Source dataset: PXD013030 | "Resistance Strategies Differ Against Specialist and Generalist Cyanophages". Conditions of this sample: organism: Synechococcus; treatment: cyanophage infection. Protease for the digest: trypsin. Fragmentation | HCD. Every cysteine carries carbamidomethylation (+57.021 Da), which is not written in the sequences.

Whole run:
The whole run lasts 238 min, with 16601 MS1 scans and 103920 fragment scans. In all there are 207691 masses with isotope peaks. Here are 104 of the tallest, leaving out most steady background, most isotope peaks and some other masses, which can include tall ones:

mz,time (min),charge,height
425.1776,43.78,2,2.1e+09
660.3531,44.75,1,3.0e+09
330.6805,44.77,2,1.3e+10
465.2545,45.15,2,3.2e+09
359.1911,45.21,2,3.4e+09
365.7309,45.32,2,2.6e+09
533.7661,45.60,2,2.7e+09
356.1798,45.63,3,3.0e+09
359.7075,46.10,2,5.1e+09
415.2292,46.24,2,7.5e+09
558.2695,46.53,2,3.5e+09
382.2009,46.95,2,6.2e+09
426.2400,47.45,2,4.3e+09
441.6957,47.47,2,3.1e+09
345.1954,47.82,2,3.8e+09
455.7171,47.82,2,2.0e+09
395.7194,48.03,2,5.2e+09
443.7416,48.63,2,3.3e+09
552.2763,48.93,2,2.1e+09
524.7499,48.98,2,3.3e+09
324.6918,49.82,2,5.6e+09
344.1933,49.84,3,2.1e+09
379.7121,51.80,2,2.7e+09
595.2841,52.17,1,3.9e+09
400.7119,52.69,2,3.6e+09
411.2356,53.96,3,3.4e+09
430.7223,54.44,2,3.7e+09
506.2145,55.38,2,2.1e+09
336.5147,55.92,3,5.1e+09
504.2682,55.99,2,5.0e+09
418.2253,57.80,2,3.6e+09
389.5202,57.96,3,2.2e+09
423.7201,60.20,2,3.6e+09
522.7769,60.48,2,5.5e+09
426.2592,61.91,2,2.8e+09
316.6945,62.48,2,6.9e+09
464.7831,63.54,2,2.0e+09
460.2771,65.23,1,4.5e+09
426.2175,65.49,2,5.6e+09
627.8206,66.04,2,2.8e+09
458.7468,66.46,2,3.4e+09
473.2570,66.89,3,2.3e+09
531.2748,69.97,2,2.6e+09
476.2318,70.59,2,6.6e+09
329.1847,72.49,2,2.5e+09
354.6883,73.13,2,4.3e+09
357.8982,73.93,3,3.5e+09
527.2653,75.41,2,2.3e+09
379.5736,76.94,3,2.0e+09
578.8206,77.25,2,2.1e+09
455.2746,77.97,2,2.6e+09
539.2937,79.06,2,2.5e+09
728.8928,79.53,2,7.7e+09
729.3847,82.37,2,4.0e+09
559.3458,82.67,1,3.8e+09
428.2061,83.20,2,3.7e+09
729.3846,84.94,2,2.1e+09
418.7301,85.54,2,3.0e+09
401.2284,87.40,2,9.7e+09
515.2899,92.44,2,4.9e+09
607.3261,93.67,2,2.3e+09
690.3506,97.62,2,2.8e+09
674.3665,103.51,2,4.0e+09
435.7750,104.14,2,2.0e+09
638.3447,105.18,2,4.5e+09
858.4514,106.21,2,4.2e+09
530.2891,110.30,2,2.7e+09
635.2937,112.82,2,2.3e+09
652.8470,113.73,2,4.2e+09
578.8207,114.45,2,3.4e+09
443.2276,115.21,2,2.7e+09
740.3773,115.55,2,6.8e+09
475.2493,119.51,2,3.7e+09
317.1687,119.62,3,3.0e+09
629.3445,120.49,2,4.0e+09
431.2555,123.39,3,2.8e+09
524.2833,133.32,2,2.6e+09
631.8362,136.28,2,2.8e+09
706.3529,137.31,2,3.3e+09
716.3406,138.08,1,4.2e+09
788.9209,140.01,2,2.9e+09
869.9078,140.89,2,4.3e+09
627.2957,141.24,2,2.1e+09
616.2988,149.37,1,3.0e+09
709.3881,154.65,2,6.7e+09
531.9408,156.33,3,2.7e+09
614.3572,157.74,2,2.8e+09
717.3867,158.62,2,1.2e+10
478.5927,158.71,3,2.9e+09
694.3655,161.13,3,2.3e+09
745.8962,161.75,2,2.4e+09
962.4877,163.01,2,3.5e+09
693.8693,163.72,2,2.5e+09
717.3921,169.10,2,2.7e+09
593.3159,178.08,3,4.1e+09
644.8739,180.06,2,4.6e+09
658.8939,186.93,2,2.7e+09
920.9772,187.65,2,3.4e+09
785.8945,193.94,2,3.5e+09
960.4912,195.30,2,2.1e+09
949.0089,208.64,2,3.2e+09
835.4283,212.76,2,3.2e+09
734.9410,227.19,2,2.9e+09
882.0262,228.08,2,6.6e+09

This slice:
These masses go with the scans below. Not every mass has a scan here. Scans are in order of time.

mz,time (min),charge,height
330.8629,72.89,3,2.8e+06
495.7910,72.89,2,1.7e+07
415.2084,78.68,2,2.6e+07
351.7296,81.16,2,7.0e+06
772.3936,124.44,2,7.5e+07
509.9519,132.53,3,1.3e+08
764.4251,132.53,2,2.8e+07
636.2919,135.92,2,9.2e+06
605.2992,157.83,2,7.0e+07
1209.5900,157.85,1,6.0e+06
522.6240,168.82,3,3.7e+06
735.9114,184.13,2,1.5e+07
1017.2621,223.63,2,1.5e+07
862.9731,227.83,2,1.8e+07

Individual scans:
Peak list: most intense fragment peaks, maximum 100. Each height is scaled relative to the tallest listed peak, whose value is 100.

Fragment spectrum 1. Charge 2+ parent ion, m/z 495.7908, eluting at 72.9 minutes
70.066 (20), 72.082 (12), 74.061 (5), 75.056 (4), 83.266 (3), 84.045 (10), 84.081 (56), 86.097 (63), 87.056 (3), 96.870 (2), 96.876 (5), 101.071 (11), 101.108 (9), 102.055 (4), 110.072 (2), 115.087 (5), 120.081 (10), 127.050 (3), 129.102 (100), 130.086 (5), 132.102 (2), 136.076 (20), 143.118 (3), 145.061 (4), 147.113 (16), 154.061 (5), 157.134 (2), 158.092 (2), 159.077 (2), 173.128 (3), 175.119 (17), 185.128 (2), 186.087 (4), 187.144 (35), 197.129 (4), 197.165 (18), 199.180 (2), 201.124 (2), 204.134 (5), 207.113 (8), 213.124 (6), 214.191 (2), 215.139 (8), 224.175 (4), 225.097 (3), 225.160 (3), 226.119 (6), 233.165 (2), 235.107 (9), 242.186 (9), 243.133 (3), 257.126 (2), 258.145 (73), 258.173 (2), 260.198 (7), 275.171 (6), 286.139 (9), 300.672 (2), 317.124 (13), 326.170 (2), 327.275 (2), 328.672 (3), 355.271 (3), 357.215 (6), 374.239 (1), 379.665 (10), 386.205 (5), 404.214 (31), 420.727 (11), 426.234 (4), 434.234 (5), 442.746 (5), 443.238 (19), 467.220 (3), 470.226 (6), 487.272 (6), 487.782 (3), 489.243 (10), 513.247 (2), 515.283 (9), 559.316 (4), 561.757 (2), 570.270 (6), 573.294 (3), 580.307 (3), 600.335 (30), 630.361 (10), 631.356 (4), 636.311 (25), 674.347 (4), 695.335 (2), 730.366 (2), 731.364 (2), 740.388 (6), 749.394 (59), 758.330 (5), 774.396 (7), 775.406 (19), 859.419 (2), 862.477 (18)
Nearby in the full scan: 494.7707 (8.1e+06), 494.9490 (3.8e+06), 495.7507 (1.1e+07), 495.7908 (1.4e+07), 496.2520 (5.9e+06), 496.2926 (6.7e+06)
Top hit: KIIFAQDR (confidence 98%)
Ion assignments:
- 84.05: imm(Q-NH3)
- 84.08: imm(K-NH3)
- 86.10: imm(L/I)
- 101.07: imm(Q)
- 101.11: a1+
- 120.08: imm(F)
- 158.09: y1-NH3+
- 175.12: y1+
- 214.19: a2+
- 224.18: b2-H2O+
- 225.16: b2-NH3+
- 242.19: b2+
- 327.28: a3+
- 355.27: b3+
- 489.24: y4+
- 636.31: y5+
- 749.39: y6+
- 862.48: y7+

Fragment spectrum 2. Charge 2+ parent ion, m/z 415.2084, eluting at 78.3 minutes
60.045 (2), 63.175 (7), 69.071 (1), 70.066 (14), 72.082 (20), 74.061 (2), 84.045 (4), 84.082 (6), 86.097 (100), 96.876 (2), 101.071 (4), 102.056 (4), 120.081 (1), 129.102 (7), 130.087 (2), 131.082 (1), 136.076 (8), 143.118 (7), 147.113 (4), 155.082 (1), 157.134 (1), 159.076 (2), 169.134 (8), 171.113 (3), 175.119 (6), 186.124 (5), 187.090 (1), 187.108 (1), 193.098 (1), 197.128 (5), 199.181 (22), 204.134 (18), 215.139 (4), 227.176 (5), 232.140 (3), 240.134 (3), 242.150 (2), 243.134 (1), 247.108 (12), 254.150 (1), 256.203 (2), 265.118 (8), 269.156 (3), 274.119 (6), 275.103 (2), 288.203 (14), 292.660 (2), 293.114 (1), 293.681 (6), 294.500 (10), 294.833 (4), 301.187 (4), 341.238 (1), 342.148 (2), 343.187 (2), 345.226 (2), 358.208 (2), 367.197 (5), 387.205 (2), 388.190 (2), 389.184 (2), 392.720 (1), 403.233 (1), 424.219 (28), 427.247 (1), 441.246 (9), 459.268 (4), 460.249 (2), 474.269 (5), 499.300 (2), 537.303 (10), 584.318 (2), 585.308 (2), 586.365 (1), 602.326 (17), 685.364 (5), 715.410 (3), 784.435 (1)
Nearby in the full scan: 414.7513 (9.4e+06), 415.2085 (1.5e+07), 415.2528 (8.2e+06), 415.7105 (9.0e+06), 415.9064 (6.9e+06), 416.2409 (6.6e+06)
Top hit: EYLGYGK (confidence 99%)
Ion assignments:
- 84.05: imm(E-H2O)
- 84.08: imm(K-NH3)
- 86.10: imm(L/I)
- 102.06: a1+
- 129.10: y1-H2O+
- 130.09: y1-NH3+
- 136.08: imm(Y)
- 143.12: internal LG-CO
- 147.11: y1+
- 171.11: internal LG
- 186.12: y2-H2O+
- 187.11: y2-NH3+
- 204.13: y2+
- 265.12: a2+
- 269.16: y5++
- 275.10: b2-H2O+
- 293.11: b2+
- 367.20: y3+
- 388.19: b3-H2O+
- 424.22: y4+
- 537.30: y5+

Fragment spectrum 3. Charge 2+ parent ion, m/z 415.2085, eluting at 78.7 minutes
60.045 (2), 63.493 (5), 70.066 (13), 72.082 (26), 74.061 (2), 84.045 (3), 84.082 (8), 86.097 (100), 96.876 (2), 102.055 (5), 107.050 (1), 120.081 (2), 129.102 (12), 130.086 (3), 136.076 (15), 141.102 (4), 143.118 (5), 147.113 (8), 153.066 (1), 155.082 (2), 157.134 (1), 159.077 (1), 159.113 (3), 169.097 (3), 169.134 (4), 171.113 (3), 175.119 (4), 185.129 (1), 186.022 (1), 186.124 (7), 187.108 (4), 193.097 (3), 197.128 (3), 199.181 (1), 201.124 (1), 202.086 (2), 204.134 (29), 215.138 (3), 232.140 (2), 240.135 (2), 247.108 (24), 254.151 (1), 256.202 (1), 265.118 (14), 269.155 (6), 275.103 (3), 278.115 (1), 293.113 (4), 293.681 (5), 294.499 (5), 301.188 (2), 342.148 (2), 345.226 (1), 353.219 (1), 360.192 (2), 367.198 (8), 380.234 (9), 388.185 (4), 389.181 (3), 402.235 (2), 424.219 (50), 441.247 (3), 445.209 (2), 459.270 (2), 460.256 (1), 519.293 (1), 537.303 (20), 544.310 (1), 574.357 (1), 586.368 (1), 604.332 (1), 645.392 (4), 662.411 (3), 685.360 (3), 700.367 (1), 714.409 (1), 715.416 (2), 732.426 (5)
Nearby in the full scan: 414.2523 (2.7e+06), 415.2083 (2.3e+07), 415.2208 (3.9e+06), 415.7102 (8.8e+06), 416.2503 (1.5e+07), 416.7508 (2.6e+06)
Same precursor as scan 2 and at about the same time. The peaks in common include scan 2's b2+, y1+, y2+, y3+, y4+, y5+ and y5++.
Top hit: EYLGYGK (confidence 99%)
Ion assignments:
- 84.05: imm(E-H2O)
- 84.08: imm(K-NH3)
- 86.10: imm(L/I)
- 102.06: a1+
- 129.10: y1-H2O+
- 130.09: y1-NH3+
- 136.08: imm(Y)
- 143.12: internal LG-CO
- 147.11: y1+
- 171.11: internal LG
- 186.12: y2-H2O+
- 187.11: y2-NH3+
- 204.13: y2+
- 265.12: a2+
- 269.16: y5++
- 275.10: b2-H2O+
- 278.12: internal GYG
- 293.11: b2+
- 367.20: y3+
- 388.19: b3-H2O+
- 424.22: y4+
- 445.21: b4-H2O+
- 537.30: y5+
- 700.37: y6+

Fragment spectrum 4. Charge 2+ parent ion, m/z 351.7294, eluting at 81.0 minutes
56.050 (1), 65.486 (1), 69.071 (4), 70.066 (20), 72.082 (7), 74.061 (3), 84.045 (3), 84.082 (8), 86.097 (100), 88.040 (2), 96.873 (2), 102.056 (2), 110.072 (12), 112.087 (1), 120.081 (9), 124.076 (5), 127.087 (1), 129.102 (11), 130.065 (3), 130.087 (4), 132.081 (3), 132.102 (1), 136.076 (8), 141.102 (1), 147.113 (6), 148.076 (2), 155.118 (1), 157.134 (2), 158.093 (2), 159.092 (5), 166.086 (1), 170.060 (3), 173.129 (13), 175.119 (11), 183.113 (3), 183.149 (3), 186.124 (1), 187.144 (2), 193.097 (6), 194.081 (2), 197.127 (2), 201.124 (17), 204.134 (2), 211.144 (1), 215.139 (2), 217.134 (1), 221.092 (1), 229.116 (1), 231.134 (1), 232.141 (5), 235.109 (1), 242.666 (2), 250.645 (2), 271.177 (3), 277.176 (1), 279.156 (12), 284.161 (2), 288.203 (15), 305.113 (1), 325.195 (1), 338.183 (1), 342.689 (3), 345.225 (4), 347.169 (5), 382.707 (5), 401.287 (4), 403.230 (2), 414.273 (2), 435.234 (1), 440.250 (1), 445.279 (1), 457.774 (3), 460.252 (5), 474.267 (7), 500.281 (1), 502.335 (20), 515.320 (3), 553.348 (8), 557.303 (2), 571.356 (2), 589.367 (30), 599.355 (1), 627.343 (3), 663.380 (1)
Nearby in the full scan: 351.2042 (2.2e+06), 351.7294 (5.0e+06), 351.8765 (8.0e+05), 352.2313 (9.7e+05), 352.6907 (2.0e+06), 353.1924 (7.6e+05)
Top hit: not identified

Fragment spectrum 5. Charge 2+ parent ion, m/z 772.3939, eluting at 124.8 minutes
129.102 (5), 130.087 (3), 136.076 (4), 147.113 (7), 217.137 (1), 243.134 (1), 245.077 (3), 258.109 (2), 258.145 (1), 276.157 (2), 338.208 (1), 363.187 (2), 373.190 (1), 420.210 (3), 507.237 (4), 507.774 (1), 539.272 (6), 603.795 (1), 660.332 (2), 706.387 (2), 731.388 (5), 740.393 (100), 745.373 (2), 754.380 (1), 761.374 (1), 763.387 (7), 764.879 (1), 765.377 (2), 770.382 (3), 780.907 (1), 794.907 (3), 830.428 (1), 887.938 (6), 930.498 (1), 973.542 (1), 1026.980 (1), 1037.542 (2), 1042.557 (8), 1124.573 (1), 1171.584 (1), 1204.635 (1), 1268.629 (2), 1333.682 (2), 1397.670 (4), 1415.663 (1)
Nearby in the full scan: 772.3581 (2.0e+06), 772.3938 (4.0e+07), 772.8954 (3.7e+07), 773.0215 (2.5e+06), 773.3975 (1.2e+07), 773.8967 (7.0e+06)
Top hit: (pyro)-QLLEM(ox)RPGLSGSEK (confidence 99%)
Ion assignments:
- 129.10: y1-H2O+
- 130.09: y1-NH3+
- 147.11: y1+
- 258.15: y2-H2O+
- 276.16: y2+
- 338.21: b3+
- 363.19: y3+
- 420.21: y4+
- 507.24: y5+
- 539.27: y10++
- 603.80: y11++
- 660.33: y12++
- 706.39: b6-CH4SO+
- 740.39: parent-CH4SO++
- 763.39: parent-H2O++
- 770.38: b6+
- 930.50: y9+
- 973.54: b9-CH4SO+
- 1037.54: b9+
- 1124.57: b10+
- 1204.64: b12-CH4SO+
- 1268.63: b12+
- 1333.68: b13-CH4SO+
- 1397.67: b13+

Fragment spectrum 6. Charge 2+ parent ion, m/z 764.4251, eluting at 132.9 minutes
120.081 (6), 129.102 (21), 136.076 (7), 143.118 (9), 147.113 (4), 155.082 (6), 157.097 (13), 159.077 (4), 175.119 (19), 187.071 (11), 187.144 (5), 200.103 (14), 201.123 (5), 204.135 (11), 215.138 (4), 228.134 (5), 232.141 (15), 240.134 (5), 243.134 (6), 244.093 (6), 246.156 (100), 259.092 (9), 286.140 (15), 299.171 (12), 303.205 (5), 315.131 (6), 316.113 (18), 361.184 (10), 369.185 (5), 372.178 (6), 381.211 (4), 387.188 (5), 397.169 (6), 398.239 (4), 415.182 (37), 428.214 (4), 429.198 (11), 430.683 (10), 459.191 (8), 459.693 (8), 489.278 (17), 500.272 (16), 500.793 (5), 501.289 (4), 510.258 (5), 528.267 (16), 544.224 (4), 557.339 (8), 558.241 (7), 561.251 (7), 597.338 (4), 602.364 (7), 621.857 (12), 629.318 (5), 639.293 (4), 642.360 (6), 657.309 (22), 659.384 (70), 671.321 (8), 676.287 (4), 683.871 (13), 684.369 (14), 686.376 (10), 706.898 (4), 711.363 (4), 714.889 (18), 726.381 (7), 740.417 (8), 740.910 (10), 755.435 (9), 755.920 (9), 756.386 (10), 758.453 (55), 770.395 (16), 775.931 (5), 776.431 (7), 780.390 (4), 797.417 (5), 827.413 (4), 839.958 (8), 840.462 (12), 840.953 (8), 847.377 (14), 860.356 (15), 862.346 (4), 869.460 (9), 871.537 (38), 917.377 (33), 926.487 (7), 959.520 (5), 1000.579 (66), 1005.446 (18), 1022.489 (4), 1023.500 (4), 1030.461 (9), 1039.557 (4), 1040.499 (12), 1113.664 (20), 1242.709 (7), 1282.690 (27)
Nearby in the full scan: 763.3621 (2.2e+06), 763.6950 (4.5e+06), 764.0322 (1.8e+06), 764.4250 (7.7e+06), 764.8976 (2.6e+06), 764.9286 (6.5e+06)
Top hit: VGEEIEIVGIKDAR (confidence 99%)
Ion assignments:
- 129.10: a2+
- 157.10: b2+
- 159.08: internal GE-CO
- 175.12: y1+
- 187.07: internal GE
- 215.14: internal EI-CO
- 243.13: internal EI
- 246.16: y2+
- 259.09: internal EE
- 286.14: b3+
- 316.11: internal GEE
- 361.18: y3+
- 372.18: internal EEI
- 387.19: a4+
- 397.17: b4-H2O+
- 415.18: b4+
- 429.20: internal GEEI
- 489.28: y4+
- 500.27: a5+
- 500.79: y9++
- 510.26: b5-H2O+
- 528.27: b5+
- 557.34: y10++
- 602.36: y5+
- 621.86: y11++
- 629.32: a6+
- 639.29: b6-H2O+
- 642.36: y6-NH3+
- 657.31: b6+
- 659.38: y6+
- 686.38: y12++
- 714.89: y13++
- 758.45: y7+
- 770.40: b7+
- 869.46: b8+
- 871.54: y8+
- 926.49: b9+
- 1000.58: y9+
- 1113.66: y10+
- 1242.71: y11+
- 1282.69: b12+

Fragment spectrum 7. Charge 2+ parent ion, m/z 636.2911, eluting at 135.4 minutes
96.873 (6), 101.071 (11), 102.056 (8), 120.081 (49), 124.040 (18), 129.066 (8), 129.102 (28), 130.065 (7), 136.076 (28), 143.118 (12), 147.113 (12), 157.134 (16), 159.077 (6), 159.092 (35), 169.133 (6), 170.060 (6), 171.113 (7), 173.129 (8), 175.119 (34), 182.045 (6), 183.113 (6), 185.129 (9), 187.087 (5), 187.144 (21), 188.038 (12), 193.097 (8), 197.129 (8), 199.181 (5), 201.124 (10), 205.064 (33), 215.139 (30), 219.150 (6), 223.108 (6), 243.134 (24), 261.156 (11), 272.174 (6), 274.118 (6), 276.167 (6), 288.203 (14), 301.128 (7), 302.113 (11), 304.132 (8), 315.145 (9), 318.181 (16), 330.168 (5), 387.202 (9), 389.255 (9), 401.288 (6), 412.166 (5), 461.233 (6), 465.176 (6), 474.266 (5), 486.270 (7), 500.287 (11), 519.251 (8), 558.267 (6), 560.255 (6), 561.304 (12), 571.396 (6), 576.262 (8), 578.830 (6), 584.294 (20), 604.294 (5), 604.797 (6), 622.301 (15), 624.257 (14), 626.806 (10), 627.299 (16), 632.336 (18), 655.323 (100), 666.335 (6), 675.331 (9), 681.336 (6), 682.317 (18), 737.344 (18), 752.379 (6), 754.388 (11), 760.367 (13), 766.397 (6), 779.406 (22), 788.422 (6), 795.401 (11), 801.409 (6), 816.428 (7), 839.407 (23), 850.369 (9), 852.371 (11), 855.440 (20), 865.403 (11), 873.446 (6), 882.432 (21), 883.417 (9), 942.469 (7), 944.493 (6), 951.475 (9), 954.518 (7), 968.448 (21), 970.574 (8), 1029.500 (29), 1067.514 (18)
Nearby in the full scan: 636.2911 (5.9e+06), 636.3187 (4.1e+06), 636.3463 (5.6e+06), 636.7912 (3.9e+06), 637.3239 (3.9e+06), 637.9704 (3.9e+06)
Top hit: GM(ox)VESAMEFVR (confidence 99%)
Ion assignments:
- 102.06: imm(E)
- 120.08: imm(F)
- 175.12: y1+
- 205.06: b2+
- 304.13: b3+
- 604.29: parent-CH4SO++
- 604.80: parent-CH4SO++ isotope
- 681.34: y5+
- 752.38: y6+
- 839.41: y7+
- 968.45: y8+
- 1067.51: y9+

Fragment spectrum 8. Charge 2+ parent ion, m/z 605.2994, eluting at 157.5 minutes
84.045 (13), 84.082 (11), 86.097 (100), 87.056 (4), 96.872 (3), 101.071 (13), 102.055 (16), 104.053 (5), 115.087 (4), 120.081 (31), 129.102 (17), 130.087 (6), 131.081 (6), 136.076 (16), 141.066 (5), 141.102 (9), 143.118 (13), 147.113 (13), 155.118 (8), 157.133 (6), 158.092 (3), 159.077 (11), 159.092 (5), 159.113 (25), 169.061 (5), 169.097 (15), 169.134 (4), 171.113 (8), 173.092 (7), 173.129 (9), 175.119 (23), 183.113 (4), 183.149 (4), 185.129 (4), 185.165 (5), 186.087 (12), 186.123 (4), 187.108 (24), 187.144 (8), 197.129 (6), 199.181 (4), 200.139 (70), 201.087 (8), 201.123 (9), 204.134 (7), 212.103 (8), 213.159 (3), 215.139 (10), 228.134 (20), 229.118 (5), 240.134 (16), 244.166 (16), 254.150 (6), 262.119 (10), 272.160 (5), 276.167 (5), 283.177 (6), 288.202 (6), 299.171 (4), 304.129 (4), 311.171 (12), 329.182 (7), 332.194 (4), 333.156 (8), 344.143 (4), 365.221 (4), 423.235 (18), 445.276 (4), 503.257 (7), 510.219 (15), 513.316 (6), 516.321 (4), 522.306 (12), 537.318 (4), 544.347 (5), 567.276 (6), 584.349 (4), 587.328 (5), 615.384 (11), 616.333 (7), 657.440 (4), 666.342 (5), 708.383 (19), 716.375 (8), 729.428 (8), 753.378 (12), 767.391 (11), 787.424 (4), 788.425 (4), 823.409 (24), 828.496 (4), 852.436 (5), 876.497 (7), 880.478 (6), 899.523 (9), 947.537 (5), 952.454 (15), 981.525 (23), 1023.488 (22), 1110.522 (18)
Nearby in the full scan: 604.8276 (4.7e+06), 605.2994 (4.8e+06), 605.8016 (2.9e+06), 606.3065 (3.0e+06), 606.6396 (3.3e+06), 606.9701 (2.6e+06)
Top hit: VSAEDWVFTR (confidence 99%)
Ion assignments:
- 84.05: imm(E-H2O)
- 102.06: imm(E)
- 120.08: imm(F)
- 158.09: y1-NH3+
- 159.09: imm(W)
- 159.11: a2+
- 169.10: b2-H2O+
- 175.12: y1+
- 187.11: b2+
- 240.13: b3-H2O+
- 276.17: y2+
- 423.24: y3+
- 522.31: y4+
- 708.38: y5+
- 823.41: y6+
- 952.45: y7+
- 1023.49: y8+
- 1110.52: y9+

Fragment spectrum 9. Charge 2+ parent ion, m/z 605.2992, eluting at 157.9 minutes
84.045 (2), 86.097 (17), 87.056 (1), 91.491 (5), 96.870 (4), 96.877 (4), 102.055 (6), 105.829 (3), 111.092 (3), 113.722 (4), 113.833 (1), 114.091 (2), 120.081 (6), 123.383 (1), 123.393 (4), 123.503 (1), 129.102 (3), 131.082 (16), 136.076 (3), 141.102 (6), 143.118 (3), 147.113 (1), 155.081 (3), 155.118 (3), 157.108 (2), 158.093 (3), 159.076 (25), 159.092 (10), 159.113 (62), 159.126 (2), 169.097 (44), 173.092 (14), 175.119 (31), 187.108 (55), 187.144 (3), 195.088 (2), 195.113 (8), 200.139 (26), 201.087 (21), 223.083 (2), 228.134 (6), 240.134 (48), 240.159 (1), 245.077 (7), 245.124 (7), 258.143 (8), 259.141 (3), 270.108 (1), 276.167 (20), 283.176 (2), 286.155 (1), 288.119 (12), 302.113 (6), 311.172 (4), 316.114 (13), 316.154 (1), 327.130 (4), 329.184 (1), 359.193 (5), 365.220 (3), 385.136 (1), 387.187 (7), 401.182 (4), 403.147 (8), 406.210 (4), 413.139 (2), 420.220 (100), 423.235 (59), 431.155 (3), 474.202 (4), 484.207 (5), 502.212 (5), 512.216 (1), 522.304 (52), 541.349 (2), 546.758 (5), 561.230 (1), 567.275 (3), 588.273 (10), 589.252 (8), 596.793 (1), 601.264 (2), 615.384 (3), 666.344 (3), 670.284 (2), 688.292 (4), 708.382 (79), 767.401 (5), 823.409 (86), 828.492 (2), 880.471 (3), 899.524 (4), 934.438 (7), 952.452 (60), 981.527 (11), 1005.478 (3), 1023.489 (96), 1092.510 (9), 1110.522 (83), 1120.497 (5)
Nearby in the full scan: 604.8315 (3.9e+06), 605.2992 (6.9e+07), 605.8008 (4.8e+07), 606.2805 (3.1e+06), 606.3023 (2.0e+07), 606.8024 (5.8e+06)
Same precursor as scan 8 and at about the same time. Recurring here: that scan's y2+, y3+, y4+, y5+, y6+, y7+, y8+ and y9+.
Top hit: VSAEDWVFTR (confidence 99%)
Ion assignments:
- 84.05: imm(E-H2O)
- 102.06: imm(E)
- 120.08: imm(F)
- 131.08: internal SA-CO
- 157.11: y1-H2O+
- 158.09: y1-NH3+
- 159.08: internal SA
- 159.09: imm(W)
- 159.11: a2+
- 169.10: b2-H2O+
- 173.09: internal AE-CO
- 175.12: y1+
- 187.11: b2+
- 201.09: internal AE
- 240.13: b3-H2O+
- 245.08: internal ED
- 258.14: b3+
- 259.14: y2-NH3+
- 270.11: internal SAE-H2O
- 276.17: y2+
- 286.16: internal WV
- 288.12: internal SAE
- 302.11: internal DW
- 316.11: internal AED
- 359.19: a4+
- 387.19: b4+
- 401.18: internal DWV
- 403.15: internal SAED
- 406.21: y3-NH3+
- 423.24: y3+
- 431.16: internal EDW
- 484.21: b5-H2O+
- 502.21: b5+
- 522.30: y4+
- 546.76: y9-H2O++
- 670.28: b6-H2O+
- 688.29: b6+
- 708.38: y5+
- 823.41: y6+
- 934.44: b8+
- 952.45: y7+
- 1005.48: y8-H2O+
- 1023.49: y8+
- 1092.51: y9-H2O+
- 1110.52: y9+

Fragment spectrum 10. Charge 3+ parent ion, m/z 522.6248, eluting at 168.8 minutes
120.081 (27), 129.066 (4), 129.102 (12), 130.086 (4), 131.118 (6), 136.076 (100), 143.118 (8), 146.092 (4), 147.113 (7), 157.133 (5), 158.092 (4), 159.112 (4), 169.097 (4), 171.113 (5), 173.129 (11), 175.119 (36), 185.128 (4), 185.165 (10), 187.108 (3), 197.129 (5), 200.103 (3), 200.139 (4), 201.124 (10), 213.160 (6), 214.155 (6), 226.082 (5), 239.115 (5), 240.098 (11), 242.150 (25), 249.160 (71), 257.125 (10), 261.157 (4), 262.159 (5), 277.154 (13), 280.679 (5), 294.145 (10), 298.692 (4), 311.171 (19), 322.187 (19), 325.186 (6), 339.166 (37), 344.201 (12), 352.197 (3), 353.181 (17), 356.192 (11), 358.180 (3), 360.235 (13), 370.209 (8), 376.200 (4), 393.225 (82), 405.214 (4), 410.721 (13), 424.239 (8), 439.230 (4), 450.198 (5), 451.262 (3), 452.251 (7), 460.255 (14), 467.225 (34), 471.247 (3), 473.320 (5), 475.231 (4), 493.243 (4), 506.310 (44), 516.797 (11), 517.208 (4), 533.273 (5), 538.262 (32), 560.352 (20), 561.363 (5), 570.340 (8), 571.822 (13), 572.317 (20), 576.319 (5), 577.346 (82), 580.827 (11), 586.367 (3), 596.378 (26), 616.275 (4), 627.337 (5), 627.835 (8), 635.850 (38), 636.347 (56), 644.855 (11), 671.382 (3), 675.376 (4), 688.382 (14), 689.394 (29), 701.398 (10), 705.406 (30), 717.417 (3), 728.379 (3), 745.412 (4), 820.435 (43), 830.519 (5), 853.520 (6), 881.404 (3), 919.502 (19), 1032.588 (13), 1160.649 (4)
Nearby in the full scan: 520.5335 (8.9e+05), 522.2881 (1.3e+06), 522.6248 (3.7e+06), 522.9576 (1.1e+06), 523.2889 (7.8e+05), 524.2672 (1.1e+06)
Top hit: YLQQLVMESLGKR selected as M+1 (confidence 99%)
Ion assignments:
- 136.08: imm(Y)
- 143.12: internal LG-CO
- 158.09: y1-NH3+
- 171.11: internal LG
- 173.13: internal SL-CO
- 175.12: y1+
- 185.17: internal LV-CO
- 201.12: internal SL
- 213.16: internal LV
- 214.16: internal LQ-CO
- 242.15: internal LQ
- 249.16: a2+
- 257.13: internal QQ
- 277.15: b2+
- 280.68: y5++
- 344.20: internal LVM
- 360.24: y3+
- 370.21: internal LQQ
- 405.21: b3+
- 410.72: y7++
- 460.26: y8++
- 473.32: y4+
- 516.80: y9++
- 533.27: b4+
- 560.35: y5+
- 571.82: y10-H2O++
- 572.32: y10-NH3++
- 580.83: y10++
- 635.85: y11-H2O++
- 636.35: y11-NH3++
- 644.86: y11++
- 671.38: y6-H2O+
- 689.39: y6+
- 701.40: y12++
- 820.44: y7+
- 919.50: y8+
- 1032.59: y9+
- 1160.65: y10+

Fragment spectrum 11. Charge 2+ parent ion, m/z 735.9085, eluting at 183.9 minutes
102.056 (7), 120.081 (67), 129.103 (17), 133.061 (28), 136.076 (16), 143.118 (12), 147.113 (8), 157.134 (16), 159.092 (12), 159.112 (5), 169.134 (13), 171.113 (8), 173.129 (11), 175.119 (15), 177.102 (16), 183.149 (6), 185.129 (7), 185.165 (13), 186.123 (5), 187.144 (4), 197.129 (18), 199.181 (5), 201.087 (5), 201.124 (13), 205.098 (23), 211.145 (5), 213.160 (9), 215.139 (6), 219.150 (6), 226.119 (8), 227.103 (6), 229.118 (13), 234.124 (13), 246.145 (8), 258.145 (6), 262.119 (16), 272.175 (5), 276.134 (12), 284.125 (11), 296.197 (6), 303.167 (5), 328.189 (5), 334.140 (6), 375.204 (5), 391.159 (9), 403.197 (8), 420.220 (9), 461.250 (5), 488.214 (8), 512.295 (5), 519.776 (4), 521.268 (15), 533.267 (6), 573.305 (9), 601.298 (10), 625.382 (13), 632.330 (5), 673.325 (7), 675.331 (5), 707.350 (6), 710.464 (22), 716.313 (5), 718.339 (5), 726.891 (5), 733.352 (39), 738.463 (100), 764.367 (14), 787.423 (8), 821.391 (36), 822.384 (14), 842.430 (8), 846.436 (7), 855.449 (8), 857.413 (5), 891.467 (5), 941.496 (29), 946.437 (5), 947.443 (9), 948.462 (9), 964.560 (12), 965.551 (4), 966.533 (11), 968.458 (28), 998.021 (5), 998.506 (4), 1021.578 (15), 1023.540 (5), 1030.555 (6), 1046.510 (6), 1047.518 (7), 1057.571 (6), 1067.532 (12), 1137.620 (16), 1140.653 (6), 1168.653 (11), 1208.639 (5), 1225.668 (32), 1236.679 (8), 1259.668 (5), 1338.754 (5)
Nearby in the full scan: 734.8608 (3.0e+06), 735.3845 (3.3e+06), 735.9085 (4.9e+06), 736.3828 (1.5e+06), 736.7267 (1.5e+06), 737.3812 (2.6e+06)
Top hit: RINQLLPEGFGLN (confidence 99%)
Ion assignments:
- 102.06: imm(E)
- 120.08: imm(F)
- 133.06: y1+
- 229.12: y2-NH3+
- 246.15: y2+
- 262.12: internal GFG
- 284.13: internal PEG
- 303.17: y3+
- 334.14: internal EGF
- 375.20: internal GFGL
- 391.16: internal EGFG
- 488.21: internal PEGFG
- 512.30: b4+
- 601.30: internal PEGFGL
- 625.38: b5+
- 710.46: a6+
- 733.35: y7+
- 738.46: b6+
- 846.44: y8+
- 964.56: b8+
- 1021.58: b9+
- 1140.65: a10+
- 1168.65: b10+
- 1208.64: b11-NH3+
- 1225.67: b11+
- 1338.75: b12+

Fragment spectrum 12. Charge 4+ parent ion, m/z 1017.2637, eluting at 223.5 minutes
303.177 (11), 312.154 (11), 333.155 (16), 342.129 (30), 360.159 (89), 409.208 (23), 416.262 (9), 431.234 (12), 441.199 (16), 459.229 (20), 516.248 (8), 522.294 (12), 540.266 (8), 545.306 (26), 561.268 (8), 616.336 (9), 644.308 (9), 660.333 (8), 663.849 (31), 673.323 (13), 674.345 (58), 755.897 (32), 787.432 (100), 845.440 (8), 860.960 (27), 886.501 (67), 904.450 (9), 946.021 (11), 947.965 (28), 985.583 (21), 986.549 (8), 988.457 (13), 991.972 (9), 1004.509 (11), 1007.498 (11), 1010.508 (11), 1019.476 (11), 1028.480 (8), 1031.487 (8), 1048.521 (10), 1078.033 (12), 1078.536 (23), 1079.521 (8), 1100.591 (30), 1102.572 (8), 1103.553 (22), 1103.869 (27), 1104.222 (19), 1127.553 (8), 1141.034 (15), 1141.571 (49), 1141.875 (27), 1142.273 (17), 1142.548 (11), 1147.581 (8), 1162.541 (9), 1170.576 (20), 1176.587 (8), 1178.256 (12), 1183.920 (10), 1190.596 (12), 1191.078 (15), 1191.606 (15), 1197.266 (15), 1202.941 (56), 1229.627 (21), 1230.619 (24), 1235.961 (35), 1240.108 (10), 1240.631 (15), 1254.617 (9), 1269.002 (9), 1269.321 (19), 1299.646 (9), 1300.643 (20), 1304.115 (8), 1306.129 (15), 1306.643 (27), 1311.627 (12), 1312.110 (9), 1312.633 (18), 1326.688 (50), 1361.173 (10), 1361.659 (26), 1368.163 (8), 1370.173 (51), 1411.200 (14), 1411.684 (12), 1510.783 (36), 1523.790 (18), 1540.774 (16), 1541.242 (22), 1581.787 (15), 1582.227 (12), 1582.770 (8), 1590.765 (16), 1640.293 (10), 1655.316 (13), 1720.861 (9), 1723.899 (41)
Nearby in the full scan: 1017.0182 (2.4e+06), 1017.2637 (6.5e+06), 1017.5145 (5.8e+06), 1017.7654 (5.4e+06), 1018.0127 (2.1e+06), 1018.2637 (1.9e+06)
Top hit: no reliable match

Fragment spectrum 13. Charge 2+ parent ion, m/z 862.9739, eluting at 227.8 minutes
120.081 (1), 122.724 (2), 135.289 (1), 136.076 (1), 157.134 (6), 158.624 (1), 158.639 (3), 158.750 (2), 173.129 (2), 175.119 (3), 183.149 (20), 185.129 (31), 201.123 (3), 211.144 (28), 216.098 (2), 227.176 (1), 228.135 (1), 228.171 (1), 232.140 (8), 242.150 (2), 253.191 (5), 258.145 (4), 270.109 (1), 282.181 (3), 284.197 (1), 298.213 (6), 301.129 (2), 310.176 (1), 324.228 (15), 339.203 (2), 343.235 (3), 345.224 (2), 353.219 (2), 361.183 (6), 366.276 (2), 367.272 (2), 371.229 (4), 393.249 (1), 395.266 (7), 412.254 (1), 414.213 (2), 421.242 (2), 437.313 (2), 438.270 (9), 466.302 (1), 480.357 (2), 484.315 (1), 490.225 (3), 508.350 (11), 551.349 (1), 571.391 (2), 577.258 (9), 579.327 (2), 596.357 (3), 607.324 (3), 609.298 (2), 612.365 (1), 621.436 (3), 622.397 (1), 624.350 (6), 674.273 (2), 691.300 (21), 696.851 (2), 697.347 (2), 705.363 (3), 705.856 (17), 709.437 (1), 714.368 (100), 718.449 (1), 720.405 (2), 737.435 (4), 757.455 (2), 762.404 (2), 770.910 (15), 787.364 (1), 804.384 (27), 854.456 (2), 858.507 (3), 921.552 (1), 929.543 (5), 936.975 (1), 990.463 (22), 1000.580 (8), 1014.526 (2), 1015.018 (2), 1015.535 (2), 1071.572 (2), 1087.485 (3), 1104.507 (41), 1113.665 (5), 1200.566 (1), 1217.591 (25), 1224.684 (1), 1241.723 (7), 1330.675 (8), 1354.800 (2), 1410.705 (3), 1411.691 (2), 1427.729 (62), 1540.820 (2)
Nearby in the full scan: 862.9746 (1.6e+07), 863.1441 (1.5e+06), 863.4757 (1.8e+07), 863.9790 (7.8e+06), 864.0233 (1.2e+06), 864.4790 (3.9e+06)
Top hit: LAIPLLNWLNSEEGR (confidence 99%)
Ion assignments:
- 157.13: a2+
- 175.12: y1+
- 183.15: internal IP-CO
- 185.13: b2+
- 211.14: internal IP
- 227.18: internal LL
- 228.14: internal LN
- 232.14: y2+
- 282.18: internal AIP
- 298.21: b3+
- 301.13: internal NW
- 324.23: internal IPL
- 361.18: y3+
- 367.27: a4+
- 395.27: b4+
- 414.21: internal LNW
- 437.31: internal IPLL
- 438.27: internal PLLN
- 480.36: a5+
- 490.23: y4+
- 508.35: b5+
- 577.26: y5+
- 609.30: y10++
- 621.44: b6+
- 624.35: internal PLLNW
- 674.27: y6-NH3+
- 691.30: y6+
- 705.36: y12-H2O++
- 705.86: y12-NH3++
- 714.37: y12++
- 718.45: b7-NH3+
- 737.44: internal PLLNWL
- 762.40: y13-NH3++
- 770.91: y13++
- 787.36: y7-NH3+
- 804.38: y7+
- 854.46: parent-NH3++
- 921.55: b8+
- 990.46: y8+
- 1087.49: y9-NH3+
- 1104.51: y9+
- 1200.57: y10-NH3+
- 1217.59: y10+
- 1330.68: y11+
- 1410.71: y12-NH3+
- 1427.73: y12+
- 1540.82: y13+
Likely interfering peptide: SIGLIQLAATADLIGLR [z=2] - b2+ 201.12, b3+ 258.15, y3+ 345.22, b4+ 371.23, b5+ 484.32, y5+ 571.39, y7+ 757.46, y8+ 858.51, y9+ 929.54, y10+ 1000.58, y11+ 1113.67, y12+ 1241.72, y13+ 1354.80

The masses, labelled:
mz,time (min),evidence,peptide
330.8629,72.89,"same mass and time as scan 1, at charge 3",KIIFAQDR
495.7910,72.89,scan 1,KIIFAQDR
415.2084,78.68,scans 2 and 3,EYLGYGK
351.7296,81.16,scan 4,unknown
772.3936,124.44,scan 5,(pyro)-QLLEM(ox)RPGLSGSEK
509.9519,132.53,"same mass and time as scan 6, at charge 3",VGEEIEIVGIKDAR
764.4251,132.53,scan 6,VGEEIEIVGIKDAR
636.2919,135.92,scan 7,GM(ox)VESAMEFVR
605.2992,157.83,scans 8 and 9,VSAEDWVFTR
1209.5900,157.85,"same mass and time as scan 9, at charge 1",VSAEDWVFTR
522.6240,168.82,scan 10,YLQQLVMESLGKR selected as M+1
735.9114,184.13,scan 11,RINQLLPEGFGLN
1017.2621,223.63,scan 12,unknown
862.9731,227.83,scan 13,LAIPLLNWLNSEEGR